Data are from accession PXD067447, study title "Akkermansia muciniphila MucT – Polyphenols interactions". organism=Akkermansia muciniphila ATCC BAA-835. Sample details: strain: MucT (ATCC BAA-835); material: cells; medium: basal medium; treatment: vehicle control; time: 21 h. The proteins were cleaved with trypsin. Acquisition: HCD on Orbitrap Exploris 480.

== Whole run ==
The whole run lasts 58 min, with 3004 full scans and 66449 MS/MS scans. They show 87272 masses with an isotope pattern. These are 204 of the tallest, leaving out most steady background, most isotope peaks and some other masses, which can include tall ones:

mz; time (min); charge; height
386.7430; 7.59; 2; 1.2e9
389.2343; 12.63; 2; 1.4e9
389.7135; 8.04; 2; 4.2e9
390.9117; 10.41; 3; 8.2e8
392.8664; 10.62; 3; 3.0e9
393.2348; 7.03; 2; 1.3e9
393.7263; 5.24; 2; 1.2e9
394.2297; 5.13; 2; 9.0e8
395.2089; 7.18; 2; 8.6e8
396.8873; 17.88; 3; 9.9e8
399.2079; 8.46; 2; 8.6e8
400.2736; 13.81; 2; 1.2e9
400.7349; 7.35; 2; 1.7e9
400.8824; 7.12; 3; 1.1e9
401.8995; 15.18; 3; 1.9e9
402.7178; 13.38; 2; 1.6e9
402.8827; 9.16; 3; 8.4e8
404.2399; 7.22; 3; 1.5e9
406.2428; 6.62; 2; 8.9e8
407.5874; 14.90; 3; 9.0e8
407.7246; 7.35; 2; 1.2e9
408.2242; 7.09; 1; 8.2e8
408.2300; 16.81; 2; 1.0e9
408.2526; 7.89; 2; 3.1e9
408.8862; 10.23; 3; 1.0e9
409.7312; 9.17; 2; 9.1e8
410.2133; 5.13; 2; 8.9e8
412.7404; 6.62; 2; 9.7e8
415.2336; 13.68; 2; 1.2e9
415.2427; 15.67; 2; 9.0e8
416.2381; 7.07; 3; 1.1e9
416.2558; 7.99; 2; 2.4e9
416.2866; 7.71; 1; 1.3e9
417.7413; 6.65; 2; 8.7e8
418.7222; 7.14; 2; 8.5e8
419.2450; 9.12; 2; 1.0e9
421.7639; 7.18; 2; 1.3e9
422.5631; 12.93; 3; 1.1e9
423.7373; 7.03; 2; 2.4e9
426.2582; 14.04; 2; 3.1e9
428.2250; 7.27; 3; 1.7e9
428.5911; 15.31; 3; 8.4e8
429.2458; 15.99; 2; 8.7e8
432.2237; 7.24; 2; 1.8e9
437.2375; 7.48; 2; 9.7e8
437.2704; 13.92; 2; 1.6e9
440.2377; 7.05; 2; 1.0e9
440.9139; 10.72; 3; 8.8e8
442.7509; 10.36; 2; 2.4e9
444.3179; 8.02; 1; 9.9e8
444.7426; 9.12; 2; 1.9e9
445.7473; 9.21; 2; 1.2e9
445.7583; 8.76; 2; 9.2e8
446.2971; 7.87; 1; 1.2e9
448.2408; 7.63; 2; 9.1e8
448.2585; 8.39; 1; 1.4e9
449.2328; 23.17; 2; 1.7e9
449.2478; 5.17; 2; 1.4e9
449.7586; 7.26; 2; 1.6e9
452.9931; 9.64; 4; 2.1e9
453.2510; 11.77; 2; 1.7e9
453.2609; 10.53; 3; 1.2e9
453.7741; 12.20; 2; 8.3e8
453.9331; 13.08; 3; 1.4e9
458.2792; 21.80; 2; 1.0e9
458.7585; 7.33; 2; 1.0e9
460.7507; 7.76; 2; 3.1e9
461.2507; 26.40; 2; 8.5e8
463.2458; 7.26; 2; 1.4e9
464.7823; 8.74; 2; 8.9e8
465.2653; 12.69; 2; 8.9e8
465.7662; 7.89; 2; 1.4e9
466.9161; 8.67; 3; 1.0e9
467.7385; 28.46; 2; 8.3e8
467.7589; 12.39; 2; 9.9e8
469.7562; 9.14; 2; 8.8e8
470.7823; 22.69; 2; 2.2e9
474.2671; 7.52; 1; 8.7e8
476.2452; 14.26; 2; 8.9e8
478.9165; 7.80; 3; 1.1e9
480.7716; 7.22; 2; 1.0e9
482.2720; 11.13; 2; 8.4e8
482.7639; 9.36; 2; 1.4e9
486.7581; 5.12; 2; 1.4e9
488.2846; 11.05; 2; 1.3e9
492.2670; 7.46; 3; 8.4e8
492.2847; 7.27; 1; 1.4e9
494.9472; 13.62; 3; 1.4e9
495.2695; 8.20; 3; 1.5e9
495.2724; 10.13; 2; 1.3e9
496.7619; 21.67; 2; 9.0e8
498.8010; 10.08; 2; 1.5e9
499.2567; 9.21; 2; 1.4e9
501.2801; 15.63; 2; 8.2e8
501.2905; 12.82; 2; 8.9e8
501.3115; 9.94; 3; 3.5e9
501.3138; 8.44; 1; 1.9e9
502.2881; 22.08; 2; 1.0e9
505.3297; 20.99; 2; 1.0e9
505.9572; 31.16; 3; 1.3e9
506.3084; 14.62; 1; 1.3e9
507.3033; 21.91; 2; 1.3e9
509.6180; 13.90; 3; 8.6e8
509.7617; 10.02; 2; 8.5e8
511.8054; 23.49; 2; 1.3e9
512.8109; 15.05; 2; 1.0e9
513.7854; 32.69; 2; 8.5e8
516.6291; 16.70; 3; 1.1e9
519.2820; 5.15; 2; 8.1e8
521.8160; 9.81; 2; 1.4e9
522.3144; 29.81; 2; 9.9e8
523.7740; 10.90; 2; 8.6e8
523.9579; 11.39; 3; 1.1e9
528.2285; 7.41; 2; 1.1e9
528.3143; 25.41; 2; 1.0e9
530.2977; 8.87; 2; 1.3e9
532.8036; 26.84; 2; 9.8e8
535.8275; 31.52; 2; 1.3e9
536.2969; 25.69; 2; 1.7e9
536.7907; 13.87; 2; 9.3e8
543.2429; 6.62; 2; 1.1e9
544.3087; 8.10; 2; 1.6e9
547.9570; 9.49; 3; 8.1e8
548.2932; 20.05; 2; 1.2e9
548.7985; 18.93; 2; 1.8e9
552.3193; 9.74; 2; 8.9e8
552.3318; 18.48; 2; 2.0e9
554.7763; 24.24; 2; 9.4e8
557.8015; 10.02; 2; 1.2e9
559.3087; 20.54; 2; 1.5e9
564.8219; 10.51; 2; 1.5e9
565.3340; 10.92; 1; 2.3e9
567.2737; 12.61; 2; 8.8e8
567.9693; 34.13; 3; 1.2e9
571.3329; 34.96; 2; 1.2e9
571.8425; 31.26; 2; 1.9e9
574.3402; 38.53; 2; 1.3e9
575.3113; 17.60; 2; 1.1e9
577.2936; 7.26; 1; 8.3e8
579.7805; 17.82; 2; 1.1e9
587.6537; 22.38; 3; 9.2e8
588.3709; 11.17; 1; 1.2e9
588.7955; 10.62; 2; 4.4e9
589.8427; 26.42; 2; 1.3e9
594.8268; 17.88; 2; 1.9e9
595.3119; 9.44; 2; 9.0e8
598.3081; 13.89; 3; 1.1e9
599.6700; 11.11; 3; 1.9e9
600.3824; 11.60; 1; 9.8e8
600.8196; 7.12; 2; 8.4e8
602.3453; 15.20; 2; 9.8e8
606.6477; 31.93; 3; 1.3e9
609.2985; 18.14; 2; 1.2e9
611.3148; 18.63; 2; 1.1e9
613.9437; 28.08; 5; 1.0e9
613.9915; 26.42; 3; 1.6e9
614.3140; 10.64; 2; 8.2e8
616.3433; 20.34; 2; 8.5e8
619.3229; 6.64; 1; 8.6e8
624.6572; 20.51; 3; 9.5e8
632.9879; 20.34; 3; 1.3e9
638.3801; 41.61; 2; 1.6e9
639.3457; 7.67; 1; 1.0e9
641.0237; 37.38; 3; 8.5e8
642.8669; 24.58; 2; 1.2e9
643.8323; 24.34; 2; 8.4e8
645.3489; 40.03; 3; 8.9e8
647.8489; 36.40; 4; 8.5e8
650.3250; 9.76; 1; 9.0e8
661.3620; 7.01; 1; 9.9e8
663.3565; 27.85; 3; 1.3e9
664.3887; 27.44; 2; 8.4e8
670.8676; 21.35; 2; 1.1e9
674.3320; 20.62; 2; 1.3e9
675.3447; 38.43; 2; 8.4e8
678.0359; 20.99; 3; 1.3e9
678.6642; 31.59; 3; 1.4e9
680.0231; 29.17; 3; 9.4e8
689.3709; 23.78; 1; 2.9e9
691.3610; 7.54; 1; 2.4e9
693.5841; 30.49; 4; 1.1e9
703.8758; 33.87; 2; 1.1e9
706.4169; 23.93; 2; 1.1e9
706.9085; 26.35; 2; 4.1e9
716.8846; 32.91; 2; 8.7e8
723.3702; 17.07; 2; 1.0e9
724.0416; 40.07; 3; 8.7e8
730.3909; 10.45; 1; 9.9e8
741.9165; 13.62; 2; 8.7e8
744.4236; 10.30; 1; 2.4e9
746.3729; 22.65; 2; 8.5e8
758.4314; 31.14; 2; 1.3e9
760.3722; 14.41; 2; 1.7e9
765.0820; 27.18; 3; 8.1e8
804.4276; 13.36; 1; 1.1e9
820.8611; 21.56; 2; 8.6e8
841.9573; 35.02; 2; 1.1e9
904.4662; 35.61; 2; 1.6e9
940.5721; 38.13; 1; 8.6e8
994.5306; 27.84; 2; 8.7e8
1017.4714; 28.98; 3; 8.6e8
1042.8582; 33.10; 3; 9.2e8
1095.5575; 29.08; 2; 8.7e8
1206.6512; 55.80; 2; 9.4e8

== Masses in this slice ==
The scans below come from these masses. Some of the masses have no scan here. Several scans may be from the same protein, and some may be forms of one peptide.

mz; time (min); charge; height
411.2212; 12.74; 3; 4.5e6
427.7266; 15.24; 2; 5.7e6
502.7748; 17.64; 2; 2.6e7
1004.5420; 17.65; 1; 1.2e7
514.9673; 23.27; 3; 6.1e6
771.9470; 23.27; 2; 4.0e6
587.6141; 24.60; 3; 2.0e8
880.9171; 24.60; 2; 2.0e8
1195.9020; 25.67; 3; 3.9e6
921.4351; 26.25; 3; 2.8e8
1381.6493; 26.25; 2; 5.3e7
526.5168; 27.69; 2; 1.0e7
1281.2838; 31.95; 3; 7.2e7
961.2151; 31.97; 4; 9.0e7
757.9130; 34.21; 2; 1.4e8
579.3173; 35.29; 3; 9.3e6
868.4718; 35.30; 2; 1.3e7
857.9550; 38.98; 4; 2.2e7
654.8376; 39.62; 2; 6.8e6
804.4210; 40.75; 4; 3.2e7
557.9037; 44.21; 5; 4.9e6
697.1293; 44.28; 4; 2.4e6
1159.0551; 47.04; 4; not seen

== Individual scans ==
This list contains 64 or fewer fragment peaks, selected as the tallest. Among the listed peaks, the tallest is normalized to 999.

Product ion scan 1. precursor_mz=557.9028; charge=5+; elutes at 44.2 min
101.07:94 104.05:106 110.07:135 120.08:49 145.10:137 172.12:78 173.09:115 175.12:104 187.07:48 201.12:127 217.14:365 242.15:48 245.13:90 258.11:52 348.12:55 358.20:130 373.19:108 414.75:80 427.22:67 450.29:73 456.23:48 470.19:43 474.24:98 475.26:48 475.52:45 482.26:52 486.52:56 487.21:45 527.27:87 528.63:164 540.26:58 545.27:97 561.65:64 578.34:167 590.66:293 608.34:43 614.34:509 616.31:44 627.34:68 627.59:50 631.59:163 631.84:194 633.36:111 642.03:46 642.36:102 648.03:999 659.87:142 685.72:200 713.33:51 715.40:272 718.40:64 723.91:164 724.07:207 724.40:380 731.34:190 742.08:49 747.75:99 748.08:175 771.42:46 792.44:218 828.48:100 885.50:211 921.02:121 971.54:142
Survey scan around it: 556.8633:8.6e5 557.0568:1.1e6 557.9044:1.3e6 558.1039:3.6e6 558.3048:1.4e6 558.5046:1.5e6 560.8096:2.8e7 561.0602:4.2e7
Interpretation: MLQTAADITASVHKFETILHQFKR
Match confidence: near certain
Identified fragments: {"175.12": "y1", "450.29": "y3", "578.34": "y4", "715.40": "y5", "358.20": "y5++", "828.48": "y6", "414.75": "y6++", "659.87": "y10++", "723.91": "y11++", "792.44": "y12++", "528.63": "y12+++", "561.65": "y13+++", "885.50": "y14++", "590.66": "y14+++", "921.02": "y15++", "614.34": "y15+++", "971.54": "y16++", "648.03": "y16+++", "685.72": "y17+++", "724.07": "y18+++", "747.75": "y19+++", "771.42": "y20+++", "245.13": "b2", "373.19": "b3", "474.24": "b4", "545.27": "b5", "616.31": "b6", "731.34": "b7", "456.23": "b4-H2O", "527.27": "b5-H2O", "713.33": "b7-H2O", "217.14": "a2", "145.10": "int TA-CO", "173.09": "int TA", "187.07": "int AD", "242.15": "int LQ", "258.11": "int AAD", "101.07": "immonium Q", "104.05": "immonium M", "110.07": "immonium H", "120.08": "immonium F", "724.40": "y18+++ M+1", "748.08": "y19+++ M+1"}

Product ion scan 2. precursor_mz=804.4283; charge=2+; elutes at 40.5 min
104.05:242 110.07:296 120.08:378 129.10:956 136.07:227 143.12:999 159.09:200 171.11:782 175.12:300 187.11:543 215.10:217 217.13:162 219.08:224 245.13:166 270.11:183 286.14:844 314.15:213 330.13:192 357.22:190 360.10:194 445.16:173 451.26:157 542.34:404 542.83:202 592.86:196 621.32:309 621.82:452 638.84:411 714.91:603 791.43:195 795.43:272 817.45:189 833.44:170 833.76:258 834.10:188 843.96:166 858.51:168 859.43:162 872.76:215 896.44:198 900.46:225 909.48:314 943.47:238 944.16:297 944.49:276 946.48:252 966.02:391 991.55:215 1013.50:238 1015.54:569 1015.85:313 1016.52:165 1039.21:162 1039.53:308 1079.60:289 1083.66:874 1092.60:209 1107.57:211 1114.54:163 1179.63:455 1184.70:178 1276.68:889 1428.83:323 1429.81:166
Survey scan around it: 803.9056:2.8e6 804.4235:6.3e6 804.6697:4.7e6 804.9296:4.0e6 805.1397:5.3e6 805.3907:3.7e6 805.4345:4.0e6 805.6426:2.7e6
Interpretation: MSIPSTSLLVDSMVK
Match confidence: very likely
Identified fragments: {"791.43": "y7", "991.55": "y9", "1092.60": "y10", "1179.63": "y11", "1276.68": "y12", "638.84": "y12++", "219.08": "b2", "129.10": "y1-H2O", "314.15": "b3-H2O", "104.05": "immonium M"}
Likely interfering peptide: VADVDDELAEKVLMEEPFTPKELKEAIR/4 at m/z 804.42, with b2 171.11, y1 175.12, b3 286.14, y9 1083.66, y10 1184.70, y12 1428.83

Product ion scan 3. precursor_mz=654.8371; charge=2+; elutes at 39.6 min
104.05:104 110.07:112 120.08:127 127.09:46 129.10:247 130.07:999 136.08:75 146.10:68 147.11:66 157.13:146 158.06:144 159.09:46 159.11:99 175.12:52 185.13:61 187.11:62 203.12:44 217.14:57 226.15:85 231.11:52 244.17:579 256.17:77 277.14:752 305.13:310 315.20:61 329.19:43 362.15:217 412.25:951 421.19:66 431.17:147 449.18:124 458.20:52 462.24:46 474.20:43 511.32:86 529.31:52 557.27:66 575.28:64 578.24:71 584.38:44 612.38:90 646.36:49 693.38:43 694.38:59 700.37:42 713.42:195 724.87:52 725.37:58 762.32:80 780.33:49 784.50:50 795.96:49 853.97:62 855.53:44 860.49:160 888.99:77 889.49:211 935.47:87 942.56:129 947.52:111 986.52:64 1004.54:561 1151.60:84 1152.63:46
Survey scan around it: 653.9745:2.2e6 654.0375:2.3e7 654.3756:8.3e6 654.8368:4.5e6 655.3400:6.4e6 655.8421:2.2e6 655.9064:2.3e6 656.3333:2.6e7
Interpretation: [+26.0157]-MFGSFTTVPAPK
Match confidence: very likely
Identified fragments: {"147.11": "y1", "244.17": "y2", "315.20": "y3", "412.25": "y4", "511.32": "y5", "612.38": "y6", "713.42": "y7", "860.49": "y8", "947.52": "y9", "1004.54": "y10", "1151.60": "y11", "158.06": "b1", "305.13": "b2", "362.15": "b3", "449.18": "b4", "129.10": "y1-H2O", "226.15": "y2-H2O", "986.52": "y10-H2O", "431.17": "b4-H2O", "578.24": "b5-H2O", "780.33": "b7-H2O", "130.07": "a1", "277.14": "a2", "421.19": "a4", "104.05": "immonium M", "120.08": "immonium F"}

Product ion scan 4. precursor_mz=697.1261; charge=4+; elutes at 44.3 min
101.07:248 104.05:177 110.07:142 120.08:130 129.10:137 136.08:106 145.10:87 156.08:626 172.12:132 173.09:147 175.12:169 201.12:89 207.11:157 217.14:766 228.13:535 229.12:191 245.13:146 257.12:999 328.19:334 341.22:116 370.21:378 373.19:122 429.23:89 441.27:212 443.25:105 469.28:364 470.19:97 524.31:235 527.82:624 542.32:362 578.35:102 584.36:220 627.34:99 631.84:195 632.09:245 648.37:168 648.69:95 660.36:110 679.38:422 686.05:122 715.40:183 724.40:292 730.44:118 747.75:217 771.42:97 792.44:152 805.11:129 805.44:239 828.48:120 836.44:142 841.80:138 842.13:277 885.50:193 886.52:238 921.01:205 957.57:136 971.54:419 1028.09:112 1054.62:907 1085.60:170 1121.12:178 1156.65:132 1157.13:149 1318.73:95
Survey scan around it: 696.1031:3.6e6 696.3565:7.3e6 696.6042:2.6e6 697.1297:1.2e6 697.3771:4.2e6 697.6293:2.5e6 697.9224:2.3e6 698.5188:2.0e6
Same neutral mass as scan 1, at another charge and at about the same time. The peaks in common include that scan's y5, y6, y12++, y14++, y15++, y16++, y19+++ and y20+++.
Interpretation: MLQTAADITASVHKFETILHQFKR
Match confidence: near certain
Identified fragments: {"175.12": "y1", "578.35": "y4", "715.40": "y5", "828.48": "y6", "1318.73": "y10", "792.44": "y12++", "885.50": "y14++", "921.01": "y15++", "971.54": "y16++", "1028.09": "y17++", "1085.60": "y18++", "1121.12": "y19++", "747.75": "y19+++", "1156.65": "y20++", "771.42": "y20+++", "805.11": "y21+++", "245.13": "b2", "373.19": "b3", "217.14": "a2", "101.07": "immonium Q", "104.05": "immonium M", "110.07": "immonium H", "120.08": "immonium F", "805.44": "y21+++ M+1"}
Likely interfering peptide: LNLPAGVDITIRI/2 at m/z 697.92, with b2 228.13, b3 341.22, y6 730.44, y9 957.57, y10 1054.62

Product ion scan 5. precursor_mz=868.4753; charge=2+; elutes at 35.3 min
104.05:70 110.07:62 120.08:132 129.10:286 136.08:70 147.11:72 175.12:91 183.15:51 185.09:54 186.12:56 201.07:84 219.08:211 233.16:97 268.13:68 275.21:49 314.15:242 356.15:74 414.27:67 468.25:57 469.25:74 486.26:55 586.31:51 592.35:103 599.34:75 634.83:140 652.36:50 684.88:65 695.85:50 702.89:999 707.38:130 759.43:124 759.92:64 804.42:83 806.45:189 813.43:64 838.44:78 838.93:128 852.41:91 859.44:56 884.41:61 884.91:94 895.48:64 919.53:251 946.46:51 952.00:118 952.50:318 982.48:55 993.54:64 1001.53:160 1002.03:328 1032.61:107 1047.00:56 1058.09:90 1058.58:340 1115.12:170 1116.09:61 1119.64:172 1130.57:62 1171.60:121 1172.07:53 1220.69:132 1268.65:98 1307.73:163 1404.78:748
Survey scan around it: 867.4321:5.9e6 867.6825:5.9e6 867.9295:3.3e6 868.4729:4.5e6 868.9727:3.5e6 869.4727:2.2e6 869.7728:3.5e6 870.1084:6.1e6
Against scan 2, this peptide measures about 128.09 Da heavier. Shared peaks include that scan's b2. Shifted by that mass: that scan's y7 to 919.53 (y8 here), y9 to 1119.64 (y10 here), y10 to 1220.69 (y11 here), y11 to 1307.73 (y12 here), y12 to 1404.78 (y13 here).
Interpretation: MSIPSTSLLVDSMVKK
Match confidence: near certain
Identified fragments: {"147.11": "y1", "275.21": "y2", "592.35": "y5", "707.38": "y6", "806.45": "y7", "919.53": "y8", "1032.61": "y9", "1119.64": "y10", "1220.69": "y11", "1307.73": "y12", "1404.78": "y13", "702.89": "y13++", "759.43": "y14++", "219.08": "b2", "129.10": "y1-H2O", "201.07": "b2-H2O", "314.15": "b3-H2O", "185.09": "int PS", "486.26": "int PSTSL", "599.34": "int PSTSLL", "104.05": "immonium M"}

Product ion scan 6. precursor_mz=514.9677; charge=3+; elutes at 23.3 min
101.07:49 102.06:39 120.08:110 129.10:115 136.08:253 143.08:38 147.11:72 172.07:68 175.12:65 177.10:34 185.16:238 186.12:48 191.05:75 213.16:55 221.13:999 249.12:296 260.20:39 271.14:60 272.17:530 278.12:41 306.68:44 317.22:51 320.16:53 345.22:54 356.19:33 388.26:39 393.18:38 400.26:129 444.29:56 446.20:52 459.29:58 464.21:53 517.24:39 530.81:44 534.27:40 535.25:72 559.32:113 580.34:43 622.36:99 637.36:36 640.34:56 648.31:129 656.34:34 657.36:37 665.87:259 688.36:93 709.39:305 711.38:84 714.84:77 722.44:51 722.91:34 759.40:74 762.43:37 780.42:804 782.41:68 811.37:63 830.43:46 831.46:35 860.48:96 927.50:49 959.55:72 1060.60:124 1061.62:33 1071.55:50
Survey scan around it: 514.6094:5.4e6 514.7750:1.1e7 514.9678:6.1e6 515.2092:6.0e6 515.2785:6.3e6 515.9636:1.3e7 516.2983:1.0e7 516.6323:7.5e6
Interpretation: VIGNVTVTDRVELK
Match confidence: near certain
Identified fragments: {"147.11": "y1", "260.20": "y2", "860.48": "y7", "959.55": "y8", "1060.60": "y9", "530.81": "y9++", "580.34": "y10++", "637.36": "y11++", "665.87": "y12++", "213.16": "b2", "129.10": "y1-H2O", "657.36": "y12-NH3++", "185.16": "a2", "102.06": "immonium E"}
Likely interfering peptide: TFASYAAAVK/2 at m/z 514.78, with b2 249.12, y3 317.22, b3 320.16, y4 388.26, y5 459.29, y6 622.36, y7 709.39, y8 780.42, y9 927.50

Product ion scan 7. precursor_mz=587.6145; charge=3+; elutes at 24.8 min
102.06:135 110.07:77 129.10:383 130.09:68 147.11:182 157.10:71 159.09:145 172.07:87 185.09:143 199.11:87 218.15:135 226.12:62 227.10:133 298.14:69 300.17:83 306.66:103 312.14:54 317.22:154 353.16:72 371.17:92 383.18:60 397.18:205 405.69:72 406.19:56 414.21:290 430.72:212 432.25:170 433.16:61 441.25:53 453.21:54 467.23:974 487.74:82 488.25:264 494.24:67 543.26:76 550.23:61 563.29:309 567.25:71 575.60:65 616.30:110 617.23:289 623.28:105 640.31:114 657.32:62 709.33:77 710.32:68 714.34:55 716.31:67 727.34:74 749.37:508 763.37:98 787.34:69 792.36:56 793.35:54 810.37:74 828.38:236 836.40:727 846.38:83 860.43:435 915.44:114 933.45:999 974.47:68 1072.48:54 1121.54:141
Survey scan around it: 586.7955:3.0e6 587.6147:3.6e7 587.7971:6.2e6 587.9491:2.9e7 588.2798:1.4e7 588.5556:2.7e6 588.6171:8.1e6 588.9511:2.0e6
Interpretation: GNKNPESTPSWMDVAK
Match confidence: near certain
Identified fragments: {"147.11": "y1", "218.15": "y2", "317.22": "y3", "432.25": "y4", "563.29": "y5", "749.37": "y6", "836.40": "y7", "933.45": "y8", "467.23": "y8++", "1121.54": "y10", "172.07": "b2", "300.17": "b3", "414.21": "b4", "640.31": "b6", "727.34": "b7", "828.38": "b8", "129.10": "y1-H2O", "130.09": "y1-NH3", "915.44": "y8-H2O", "397.18": "b4-NH3", "494.24": "b5-NH3", "623.28": "b6-NH3", "312.14": "b6-NH3++", "709.33": "b7-H2O", "710.32": "b7-NH3", "810.37": "b8-H2O", "405.69": "b8-H2O++", "406.19": "b8-NH3++", "157.10": "int PS-CO", "185.09": "int PS", "199.11": "int TP", "227.10": "int PE", "353.16": "int PSW-H2O", "371.17": "int PSW", "433.16": "int WMD", "716.31": "int PSWMDV", "102.06": "immonium E", "159.09": "immonium W"}

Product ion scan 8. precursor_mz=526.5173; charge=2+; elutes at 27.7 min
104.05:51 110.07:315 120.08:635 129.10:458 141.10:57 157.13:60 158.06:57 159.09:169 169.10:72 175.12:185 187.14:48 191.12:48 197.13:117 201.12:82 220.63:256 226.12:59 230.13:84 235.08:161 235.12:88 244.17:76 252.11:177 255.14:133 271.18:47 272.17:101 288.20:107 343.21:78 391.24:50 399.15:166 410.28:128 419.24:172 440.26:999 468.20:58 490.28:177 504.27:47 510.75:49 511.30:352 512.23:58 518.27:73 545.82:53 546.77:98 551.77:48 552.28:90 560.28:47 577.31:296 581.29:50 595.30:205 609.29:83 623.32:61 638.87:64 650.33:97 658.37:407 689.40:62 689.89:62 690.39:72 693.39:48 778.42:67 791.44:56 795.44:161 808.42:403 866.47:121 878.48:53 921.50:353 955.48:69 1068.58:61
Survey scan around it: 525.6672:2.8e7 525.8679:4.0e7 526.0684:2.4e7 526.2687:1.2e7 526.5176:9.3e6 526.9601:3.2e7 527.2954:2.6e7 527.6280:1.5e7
Interpretation: unidentified
Seems to contain ions of: KAPLPADDLFAPAPR/3 at m/z 526.96, with y1 175.12, y2 272.17, y3 343.21, b4 410.28, y4 440.26, y5 511.30, y6 658.37, b7 693.39, b8 808.42, b9 921.50, b10 1068.58

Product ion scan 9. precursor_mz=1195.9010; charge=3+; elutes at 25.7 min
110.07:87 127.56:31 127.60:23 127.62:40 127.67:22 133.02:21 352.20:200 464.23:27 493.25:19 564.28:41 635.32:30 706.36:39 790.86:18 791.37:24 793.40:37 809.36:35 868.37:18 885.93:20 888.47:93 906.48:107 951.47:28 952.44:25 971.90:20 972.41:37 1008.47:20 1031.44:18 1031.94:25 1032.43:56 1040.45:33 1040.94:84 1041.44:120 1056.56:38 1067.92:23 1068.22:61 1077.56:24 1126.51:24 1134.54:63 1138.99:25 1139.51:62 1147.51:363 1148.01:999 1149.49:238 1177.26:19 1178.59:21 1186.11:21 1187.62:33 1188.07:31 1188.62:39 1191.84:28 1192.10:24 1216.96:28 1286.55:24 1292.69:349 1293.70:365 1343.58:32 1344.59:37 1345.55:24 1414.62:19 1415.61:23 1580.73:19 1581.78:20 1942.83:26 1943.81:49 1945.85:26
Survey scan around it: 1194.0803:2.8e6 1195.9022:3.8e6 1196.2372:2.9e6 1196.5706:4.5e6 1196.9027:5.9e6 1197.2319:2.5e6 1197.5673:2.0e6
Interpretation: none found

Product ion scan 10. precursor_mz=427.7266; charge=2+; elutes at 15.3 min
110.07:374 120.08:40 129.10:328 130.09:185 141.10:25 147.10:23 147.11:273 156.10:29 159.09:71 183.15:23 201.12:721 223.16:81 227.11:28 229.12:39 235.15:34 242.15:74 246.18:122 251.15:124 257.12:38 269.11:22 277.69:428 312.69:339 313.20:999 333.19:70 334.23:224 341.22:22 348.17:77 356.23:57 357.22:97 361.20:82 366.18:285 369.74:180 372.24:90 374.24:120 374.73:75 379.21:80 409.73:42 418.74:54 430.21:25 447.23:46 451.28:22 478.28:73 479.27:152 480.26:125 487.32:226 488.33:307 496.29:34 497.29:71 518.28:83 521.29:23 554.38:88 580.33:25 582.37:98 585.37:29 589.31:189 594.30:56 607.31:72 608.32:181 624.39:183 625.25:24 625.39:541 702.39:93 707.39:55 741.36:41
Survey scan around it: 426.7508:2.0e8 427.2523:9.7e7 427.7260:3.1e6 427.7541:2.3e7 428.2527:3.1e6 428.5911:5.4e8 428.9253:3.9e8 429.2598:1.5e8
Interpretation: IHTQNNK
Match confidence: toss-up
Identified fragments: {"147.11": "y1", "741.36": "y6", "251.15": "b2", "480.26": "b4", "594.30": "b5", "129.10": "y1-H2O", "130.09": "y1-NH3", "223.16": "a2", "110.07": "immonium H"}
Likely interfering peptide: SRKPIIAANWK/3 at m/z 428.59, with y2 333.19, b3 372.24, y3 447.23, y4 518.28, b5 582.37, y5 589.31, y6 702.39

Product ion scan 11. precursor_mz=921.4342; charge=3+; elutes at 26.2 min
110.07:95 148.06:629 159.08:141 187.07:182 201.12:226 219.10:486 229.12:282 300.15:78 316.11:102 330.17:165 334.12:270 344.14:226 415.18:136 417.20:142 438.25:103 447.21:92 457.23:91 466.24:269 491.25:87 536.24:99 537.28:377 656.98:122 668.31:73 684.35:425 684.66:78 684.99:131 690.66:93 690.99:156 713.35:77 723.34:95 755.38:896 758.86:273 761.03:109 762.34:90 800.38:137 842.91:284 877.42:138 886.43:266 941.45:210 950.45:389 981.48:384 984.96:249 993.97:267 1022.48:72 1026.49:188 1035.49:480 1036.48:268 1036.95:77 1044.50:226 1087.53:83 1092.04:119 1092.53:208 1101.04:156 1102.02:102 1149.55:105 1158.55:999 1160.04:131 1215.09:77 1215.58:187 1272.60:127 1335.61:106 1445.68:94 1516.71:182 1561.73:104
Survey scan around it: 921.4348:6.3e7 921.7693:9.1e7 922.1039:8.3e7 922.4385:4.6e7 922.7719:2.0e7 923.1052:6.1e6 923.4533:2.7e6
Interpretation: AASVHAFAPEPETHAPASQSTLDIDAE
Match confidence: near certain
Identified fragments: {"148.06": "y1", "219.10": "y2", "334.12": "y3", "447.21": "y4", "466.24": "b5", "537.28": "b6", "684.35": "b7", "755.38": "b8", "981.48": "b10", "491.25": "b10++", "1445.68": "b14", "723.34": "b14++", "1516.71": "b15", "758.86": "b15++", "842.91": "b17++", "886.43": "b18++", "950.45": "b19++", "993.97": "b20++", "1044.50": "b21++", "1101.04": "b22++", "1158.55": "b23++", "1215.09": "b24++", "1272.60": "b25++", "316.11": "y3-H2O", "877.42": "b18-H2O++", "941.45": "b19-H2O++", "984.96": "b20-H2O++", "1035.49": "b21-H2O++", "1092.04": "b22-H2O++", "1092.53": "b22-NH3++", "438.25": "a5", "159.08": "int AS", "187.07": "int DA", "201.12": "int LD-CO", "229.12": "int LD", "300.15": "int IDA", "330.17": "int TLD", "344.14": "int DID", "415.18": "int DIDA", "417.20": "int STLD", "457.23": "int LDID", "536.24": "int PETHA", "110.07": "immonium H", "1215.58": "b24++ M+1"}

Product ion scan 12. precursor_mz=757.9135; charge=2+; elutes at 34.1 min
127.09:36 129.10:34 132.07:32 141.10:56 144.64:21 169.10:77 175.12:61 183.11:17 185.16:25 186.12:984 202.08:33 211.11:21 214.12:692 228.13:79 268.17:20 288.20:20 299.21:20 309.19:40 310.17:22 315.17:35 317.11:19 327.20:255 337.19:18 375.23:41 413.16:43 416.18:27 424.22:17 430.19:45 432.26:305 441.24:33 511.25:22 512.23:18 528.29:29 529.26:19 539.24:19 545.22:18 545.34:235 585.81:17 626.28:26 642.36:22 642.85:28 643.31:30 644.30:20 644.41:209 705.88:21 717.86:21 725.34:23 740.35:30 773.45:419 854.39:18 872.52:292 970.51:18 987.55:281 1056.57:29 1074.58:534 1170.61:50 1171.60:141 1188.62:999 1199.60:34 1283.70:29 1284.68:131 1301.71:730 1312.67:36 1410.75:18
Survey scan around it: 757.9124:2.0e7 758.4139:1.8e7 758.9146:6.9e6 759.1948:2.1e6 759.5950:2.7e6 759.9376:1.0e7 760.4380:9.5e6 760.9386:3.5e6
Interpretation: NVLNSDVEVIGSLR
Match confidence: near certain
Identified fragments: {"175.12": "y1", "288.20": "y2", "375.23": "y3", "432.26": "y4", "545.34": "y5", "644.41": "y6", "773.45": "y7", "872.52": "y8", "987.55": "y9", "1074.58": "y10", "1188.62": "y11", "1301.71": "y12", "214.12": "b2", "327.20": "b3", "441.24": "b4", "1056.57": "y10-H2O", "1170.61": "y11-H2O", "1171.60": "y11-NH3", "585.81": "y11-H2O++", "1283.70": "y12-H2O", "1284.68": "y12-NH3", "642.36": "y12-H2O++", "642.85": "y12-NH3++", "309.19": "b3-H2O", "310.17": "b3-NH3", "424.22": "b4-NH3", "511.25": "b5-NH3", "626.28": "b6-NH3", "725.34": "b7-NH3", "854.39": "b8-NH3", "186.12": "a2", "299.21": "a3", "202.08": "int NS", "228.13": "int LN", "315.17": "int LNS", "317.11": "int NSD", "416.18": "int NSDV", "430.19": "int LNSD"}

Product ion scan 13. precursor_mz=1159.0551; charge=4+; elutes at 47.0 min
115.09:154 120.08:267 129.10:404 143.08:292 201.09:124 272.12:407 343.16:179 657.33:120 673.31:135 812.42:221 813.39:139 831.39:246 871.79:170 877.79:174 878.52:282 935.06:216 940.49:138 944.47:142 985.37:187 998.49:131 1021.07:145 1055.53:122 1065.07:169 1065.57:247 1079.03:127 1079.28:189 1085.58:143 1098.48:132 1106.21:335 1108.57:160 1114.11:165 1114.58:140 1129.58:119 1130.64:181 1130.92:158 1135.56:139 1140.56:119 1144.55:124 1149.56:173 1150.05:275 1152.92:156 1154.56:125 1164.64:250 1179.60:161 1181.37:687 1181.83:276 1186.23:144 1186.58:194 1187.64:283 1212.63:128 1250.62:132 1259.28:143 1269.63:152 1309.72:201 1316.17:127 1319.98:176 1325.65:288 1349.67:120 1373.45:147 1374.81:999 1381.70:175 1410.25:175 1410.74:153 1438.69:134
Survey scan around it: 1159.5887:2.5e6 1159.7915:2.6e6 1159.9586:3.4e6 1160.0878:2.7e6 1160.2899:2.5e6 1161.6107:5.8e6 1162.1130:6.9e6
Interpretation: no peptide assigned

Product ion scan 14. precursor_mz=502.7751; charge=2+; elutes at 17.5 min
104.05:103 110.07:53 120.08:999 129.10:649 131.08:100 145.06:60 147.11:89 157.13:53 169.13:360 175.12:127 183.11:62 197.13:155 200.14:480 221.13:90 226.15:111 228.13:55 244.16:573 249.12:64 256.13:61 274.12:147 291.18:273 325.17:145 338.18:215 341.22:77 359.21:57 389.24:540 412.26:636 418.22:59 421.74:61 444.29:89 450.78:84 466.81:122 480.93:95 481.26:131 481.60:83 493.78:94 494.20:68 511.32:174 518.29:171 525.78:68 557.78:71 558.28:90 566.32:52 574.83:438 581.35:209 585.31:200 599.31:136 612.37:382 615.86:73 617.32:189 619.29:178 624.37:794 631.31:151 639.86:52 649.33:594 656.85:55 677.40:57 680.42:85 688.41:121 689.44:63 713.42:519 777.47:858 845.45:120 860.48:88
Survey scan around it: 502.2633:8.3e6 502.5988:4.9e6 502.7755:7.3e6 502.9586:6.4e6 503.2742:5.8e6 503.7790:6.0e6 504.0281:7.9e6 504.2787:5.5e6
Against scan 3, this peptide measures about 304.12 Da lighter. The peaks in common include scan 3's y1, y2, y4, y5, y6, y7 and y8. Shifted by that mass: scan 3's b4 to 145.06 (b2 here).
Interpretation: GSFTTVPAPK
Match confidence: near certain
Identified fragments: {"147.11": "y1", "244.16": "y2", "412.26": "y4", "511.32": "y5", "612.37": "y6", "713.42": "y7", "860.48": "y8", "145.06": "b2", "129.10": "y1-H2O", "226.15": "y2-H2O", "421.74": "y8-H2O++", "274.12": "b3-H2O", "120.08": "immonium F"}

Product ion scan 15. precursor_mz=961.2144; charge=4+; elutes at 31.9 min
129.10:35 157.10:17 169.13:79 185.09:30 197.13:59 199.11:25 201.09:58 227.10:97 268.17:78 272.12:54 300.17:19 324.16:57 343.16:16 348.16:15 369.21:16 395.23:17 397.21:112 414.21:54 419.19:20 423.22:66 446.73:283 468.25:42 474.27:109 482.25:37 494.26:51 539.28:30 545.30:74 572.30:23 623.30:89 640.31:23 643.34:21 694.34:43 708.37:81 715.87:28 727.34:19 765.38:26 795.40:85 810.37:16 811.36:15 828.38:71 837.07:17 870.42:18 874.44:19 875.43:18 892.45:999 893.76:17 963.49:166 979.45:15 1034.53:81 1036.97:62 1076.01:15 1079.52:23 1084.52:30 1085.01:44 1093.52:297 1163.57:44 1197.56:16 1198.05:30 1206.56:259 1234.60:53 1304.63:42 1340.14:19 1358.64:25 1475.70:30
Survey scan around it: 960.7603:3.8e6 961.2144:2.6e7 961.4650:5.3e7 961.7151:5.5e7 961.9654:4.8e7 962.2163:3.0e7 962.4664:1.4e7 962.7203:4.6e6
Compared with scan 7, the neutral mass is about 2081.01 Da heavier. The peaks in common include scan 7's b3, b4, b6, b7 and b8.
Interpretation: GNKNPESTPSWMDVAKSQDIPEPVAEAAPSYAPTTR
Match confidence: near certain
Identified fragments: {"474.27": "y4", "545.30": "y5", "708.37": "y6", "795.40": "y7", "892.45": "y8", "446.73": "y8++", "963.49": "y9", "482.25": "y9++", "1034.53": "y10", "1163.57": "y11", "1234.60": "y12", "715.87": "y14++", "300.17": "b3", "414.21": "b4", "640.31": "b6", "727.34": "b7", "828.38": "b8", "979.45": "b18++", "1036.97": "b19++", "1093.52": "b20++", "1206.56": "b22++", "837.07": "b23+++", "1304.63": "b24++", "1340.14": "b25++", "893.76": "b25+++", "1475.70": "b28++", "874.44": "y8-H2O", "875.43": "y8-NH3", "810.37": "b8-H2O", "811.36": "b8-NH3", "1085.01": "b20-NH3++", "1197.56": "b22-H2O++", "1198.05": "b22-NH3++", "157.10": "int PS-CO", "169.13": "int PV-CO", "185.09": "int PS", "197.13": "int PV", "199.11": "int TP", "201.09": "int AE", "227.10": "int PE", "268.17": "int PVA", "272.12": "int AEA", "324.16": "int PEP", "343.16": "int AEAA", "348.16": "int PSY", "397.21": "int EPVA", "419.19": "int APSY", "423.22": "int PEPV", "468.25": "int PVAEA", "494.26": "int PEPVA", "539.28": "int PVAEAA", "623.30": "int PEPVAE"}

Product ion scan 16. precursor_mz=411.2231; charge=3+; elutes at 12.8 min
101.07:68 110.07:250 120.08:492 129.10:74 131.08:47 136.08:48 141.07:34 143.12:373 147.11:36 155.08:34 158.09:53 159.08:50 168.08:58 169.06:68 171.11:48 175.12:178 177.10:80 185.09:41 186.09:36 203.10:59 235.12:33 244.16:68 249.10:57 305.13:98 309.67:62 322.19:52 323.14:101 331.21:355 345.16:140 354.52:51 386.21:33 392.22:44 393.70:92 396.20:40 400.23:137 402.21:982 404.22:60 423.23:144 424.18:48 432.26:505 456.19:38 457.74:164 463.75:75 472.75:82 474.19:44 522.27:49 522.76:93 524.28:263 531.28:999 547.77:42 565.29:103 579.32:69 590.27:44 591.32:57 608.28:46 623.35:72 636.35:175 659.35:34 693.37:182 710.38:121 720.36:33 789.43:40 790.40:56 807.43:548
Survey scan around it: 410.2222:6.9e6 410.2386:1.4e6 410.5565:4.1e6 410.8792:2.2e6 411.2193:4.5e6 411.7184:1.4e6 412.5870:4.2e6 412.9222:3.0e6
Interpretation: GLFDRKENPR
Match confidence: near certain
Identified fragments: {"175.12": "y1", "386.21": "y3", "400.23": "y6++", "457.74": "y7++", "531.28": "y8++", "354.52": "y8+++", "392.22": "y9+++", "171.11": "b2", "158.09": "y1-NH3", "522.27": "y8-H2O++", "522.76": "y8-NH3++", "143.12": "a2", "120.08": "immonium F"}
Likely interfering peptide: QGGFTGVR/2 at m/z 411.21, with b2 186.09, y3 331.21, y4 432.26, y5 579.32, y6 636.35, y7 693.37

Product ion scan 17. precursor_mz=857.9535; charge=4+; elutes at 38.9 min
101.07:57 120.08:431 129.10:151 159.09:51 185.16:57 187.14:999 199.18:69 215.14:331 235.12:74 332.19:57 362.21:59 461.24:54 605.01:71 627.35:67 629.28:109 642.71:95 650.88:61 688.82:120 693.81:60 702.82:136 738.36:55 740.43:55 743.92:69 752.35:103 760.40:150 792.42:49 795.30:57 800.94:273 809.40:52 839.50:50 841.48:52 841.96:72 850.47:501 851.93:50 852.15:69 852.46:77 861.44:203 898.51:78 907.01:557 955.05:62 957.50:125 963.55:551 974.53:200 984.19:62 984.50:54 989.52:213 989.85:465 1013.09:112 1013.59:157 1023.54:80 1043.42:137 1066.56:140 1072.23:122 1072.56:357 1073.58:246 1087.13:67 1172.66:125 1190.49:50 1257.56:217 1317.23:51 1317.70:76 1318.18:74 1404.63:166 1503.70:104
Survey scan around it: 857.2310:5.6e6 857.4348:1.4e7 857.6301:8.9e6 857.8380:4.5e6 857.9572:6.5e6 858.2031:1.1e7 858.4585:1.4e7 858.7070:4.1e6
Interpretation: not identified

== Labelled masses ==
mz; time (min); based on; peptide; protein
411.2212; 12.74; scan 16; GLFDRKENPR; Transcriptional regulator, MarR family (B2UP67)
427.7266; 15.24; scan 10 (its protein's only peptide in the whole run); IHTQNNK (uncertain); DNA-directed DNA polymerase family A palm domain-containing protein (A0AAX0WNU4), if the peptide is right (rests on one peptide)
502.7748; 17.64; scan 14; GSFTTVPAPK; Polymer-forming cytoskeletal protein (B2UL03)
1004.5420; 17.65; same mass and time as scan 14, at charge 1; GSFTTVPAPK; Polymer-forming cytoskeletal protein (B2UL03)
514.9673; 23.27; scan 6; VIGNVTVTDRVELK; Polymer-forming cytoskeletal protein (B2UL03)
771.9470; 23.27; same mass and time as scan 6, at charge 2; VIGNVTVTDRVELK; Polymer-forming cytoskeletal protein (B2UL03)
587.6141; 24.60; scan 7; GNKNPESTPSWMDVAK; Polymer-forming cytoskeletal protein (B2UL03)
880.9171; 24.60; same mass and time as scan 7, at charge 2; GNKNPESTPSWMDVAK; Polymer-forming cytoskeletal protein (B2UL03)
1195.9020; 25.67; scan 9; unlabelled; -
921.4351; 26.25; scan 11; AASVHAFAPEPETHAPASQSTLDIDAE; Polymer-forming cytoskeletal protein (B2UL03)
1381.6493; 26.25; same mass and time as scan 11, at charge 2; AASVHAFAPEPETHAPASQSTLDIDAE; Polymer-forming cytoskeletal protein (B2UL03)
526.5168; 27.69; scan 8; unlabelled; -
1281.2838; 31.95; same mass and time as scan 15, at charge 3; GNKNPESTPSWMDVAKSQDIPEPVAEAAPSYAPTTR; Polymer-forming cytoskeletal protein (B2UL03)
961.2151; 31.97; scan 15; GNKNPESTPSWMDVAKSQDIPEPVAEAAPSYAPTTR; Polymer-forming cytoskeletal protein (B2UL03)
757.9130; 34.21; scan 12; NVLNSDVEVIGSLR; Polymer-forming cytoskeletal protein (B2UL03)
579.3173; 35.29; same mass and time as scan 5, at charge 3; MSIPSTSLLVDSMVKK; Transcriptional regulator, MarR family (B2UP67)
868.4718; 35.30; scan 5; MSIPSTSLLVDSMVKK; Transcriptional regulator, MarR family (B2UP67)
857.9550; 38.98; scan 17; unlabelled; -
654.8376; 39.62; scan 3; [+26.0157]-MFGSFTTVPAPK; Polymer-forming cytoskeletal protein (B2UL03)
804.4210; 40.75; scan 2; MSIPSTSLLVDSMVK; Transcriptional regulator, MarR family (B2UP67)
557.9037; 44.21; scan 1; MLQTAADITASVHKFETILHQFKR; Transcriptional regulator, MarR family (B2UP67)
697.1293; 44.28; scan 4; MLQTAADITASVHKFETILHQFKR; Transcriptional regulator, MarR family (B2UP67)
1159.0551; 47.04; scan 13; unlabelled; -

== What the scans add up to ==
- Scans 1, 2, 4, 5 and 16: 4 peptides of Transcriptional regulator, MarR family (Amuc_2028, B2UP67). These scans cover residues 1-24 and 74-99 of its 156 residues.
- Scans 3, 6, 7, 11, 12, 14 and 15: 7 peptides of Polymer-forming cytoskeletal protein (Amuc_1454, B2UL03). These scans cover residues 1-48, 55-68, 112-125 and 169-195 of its 195 residues.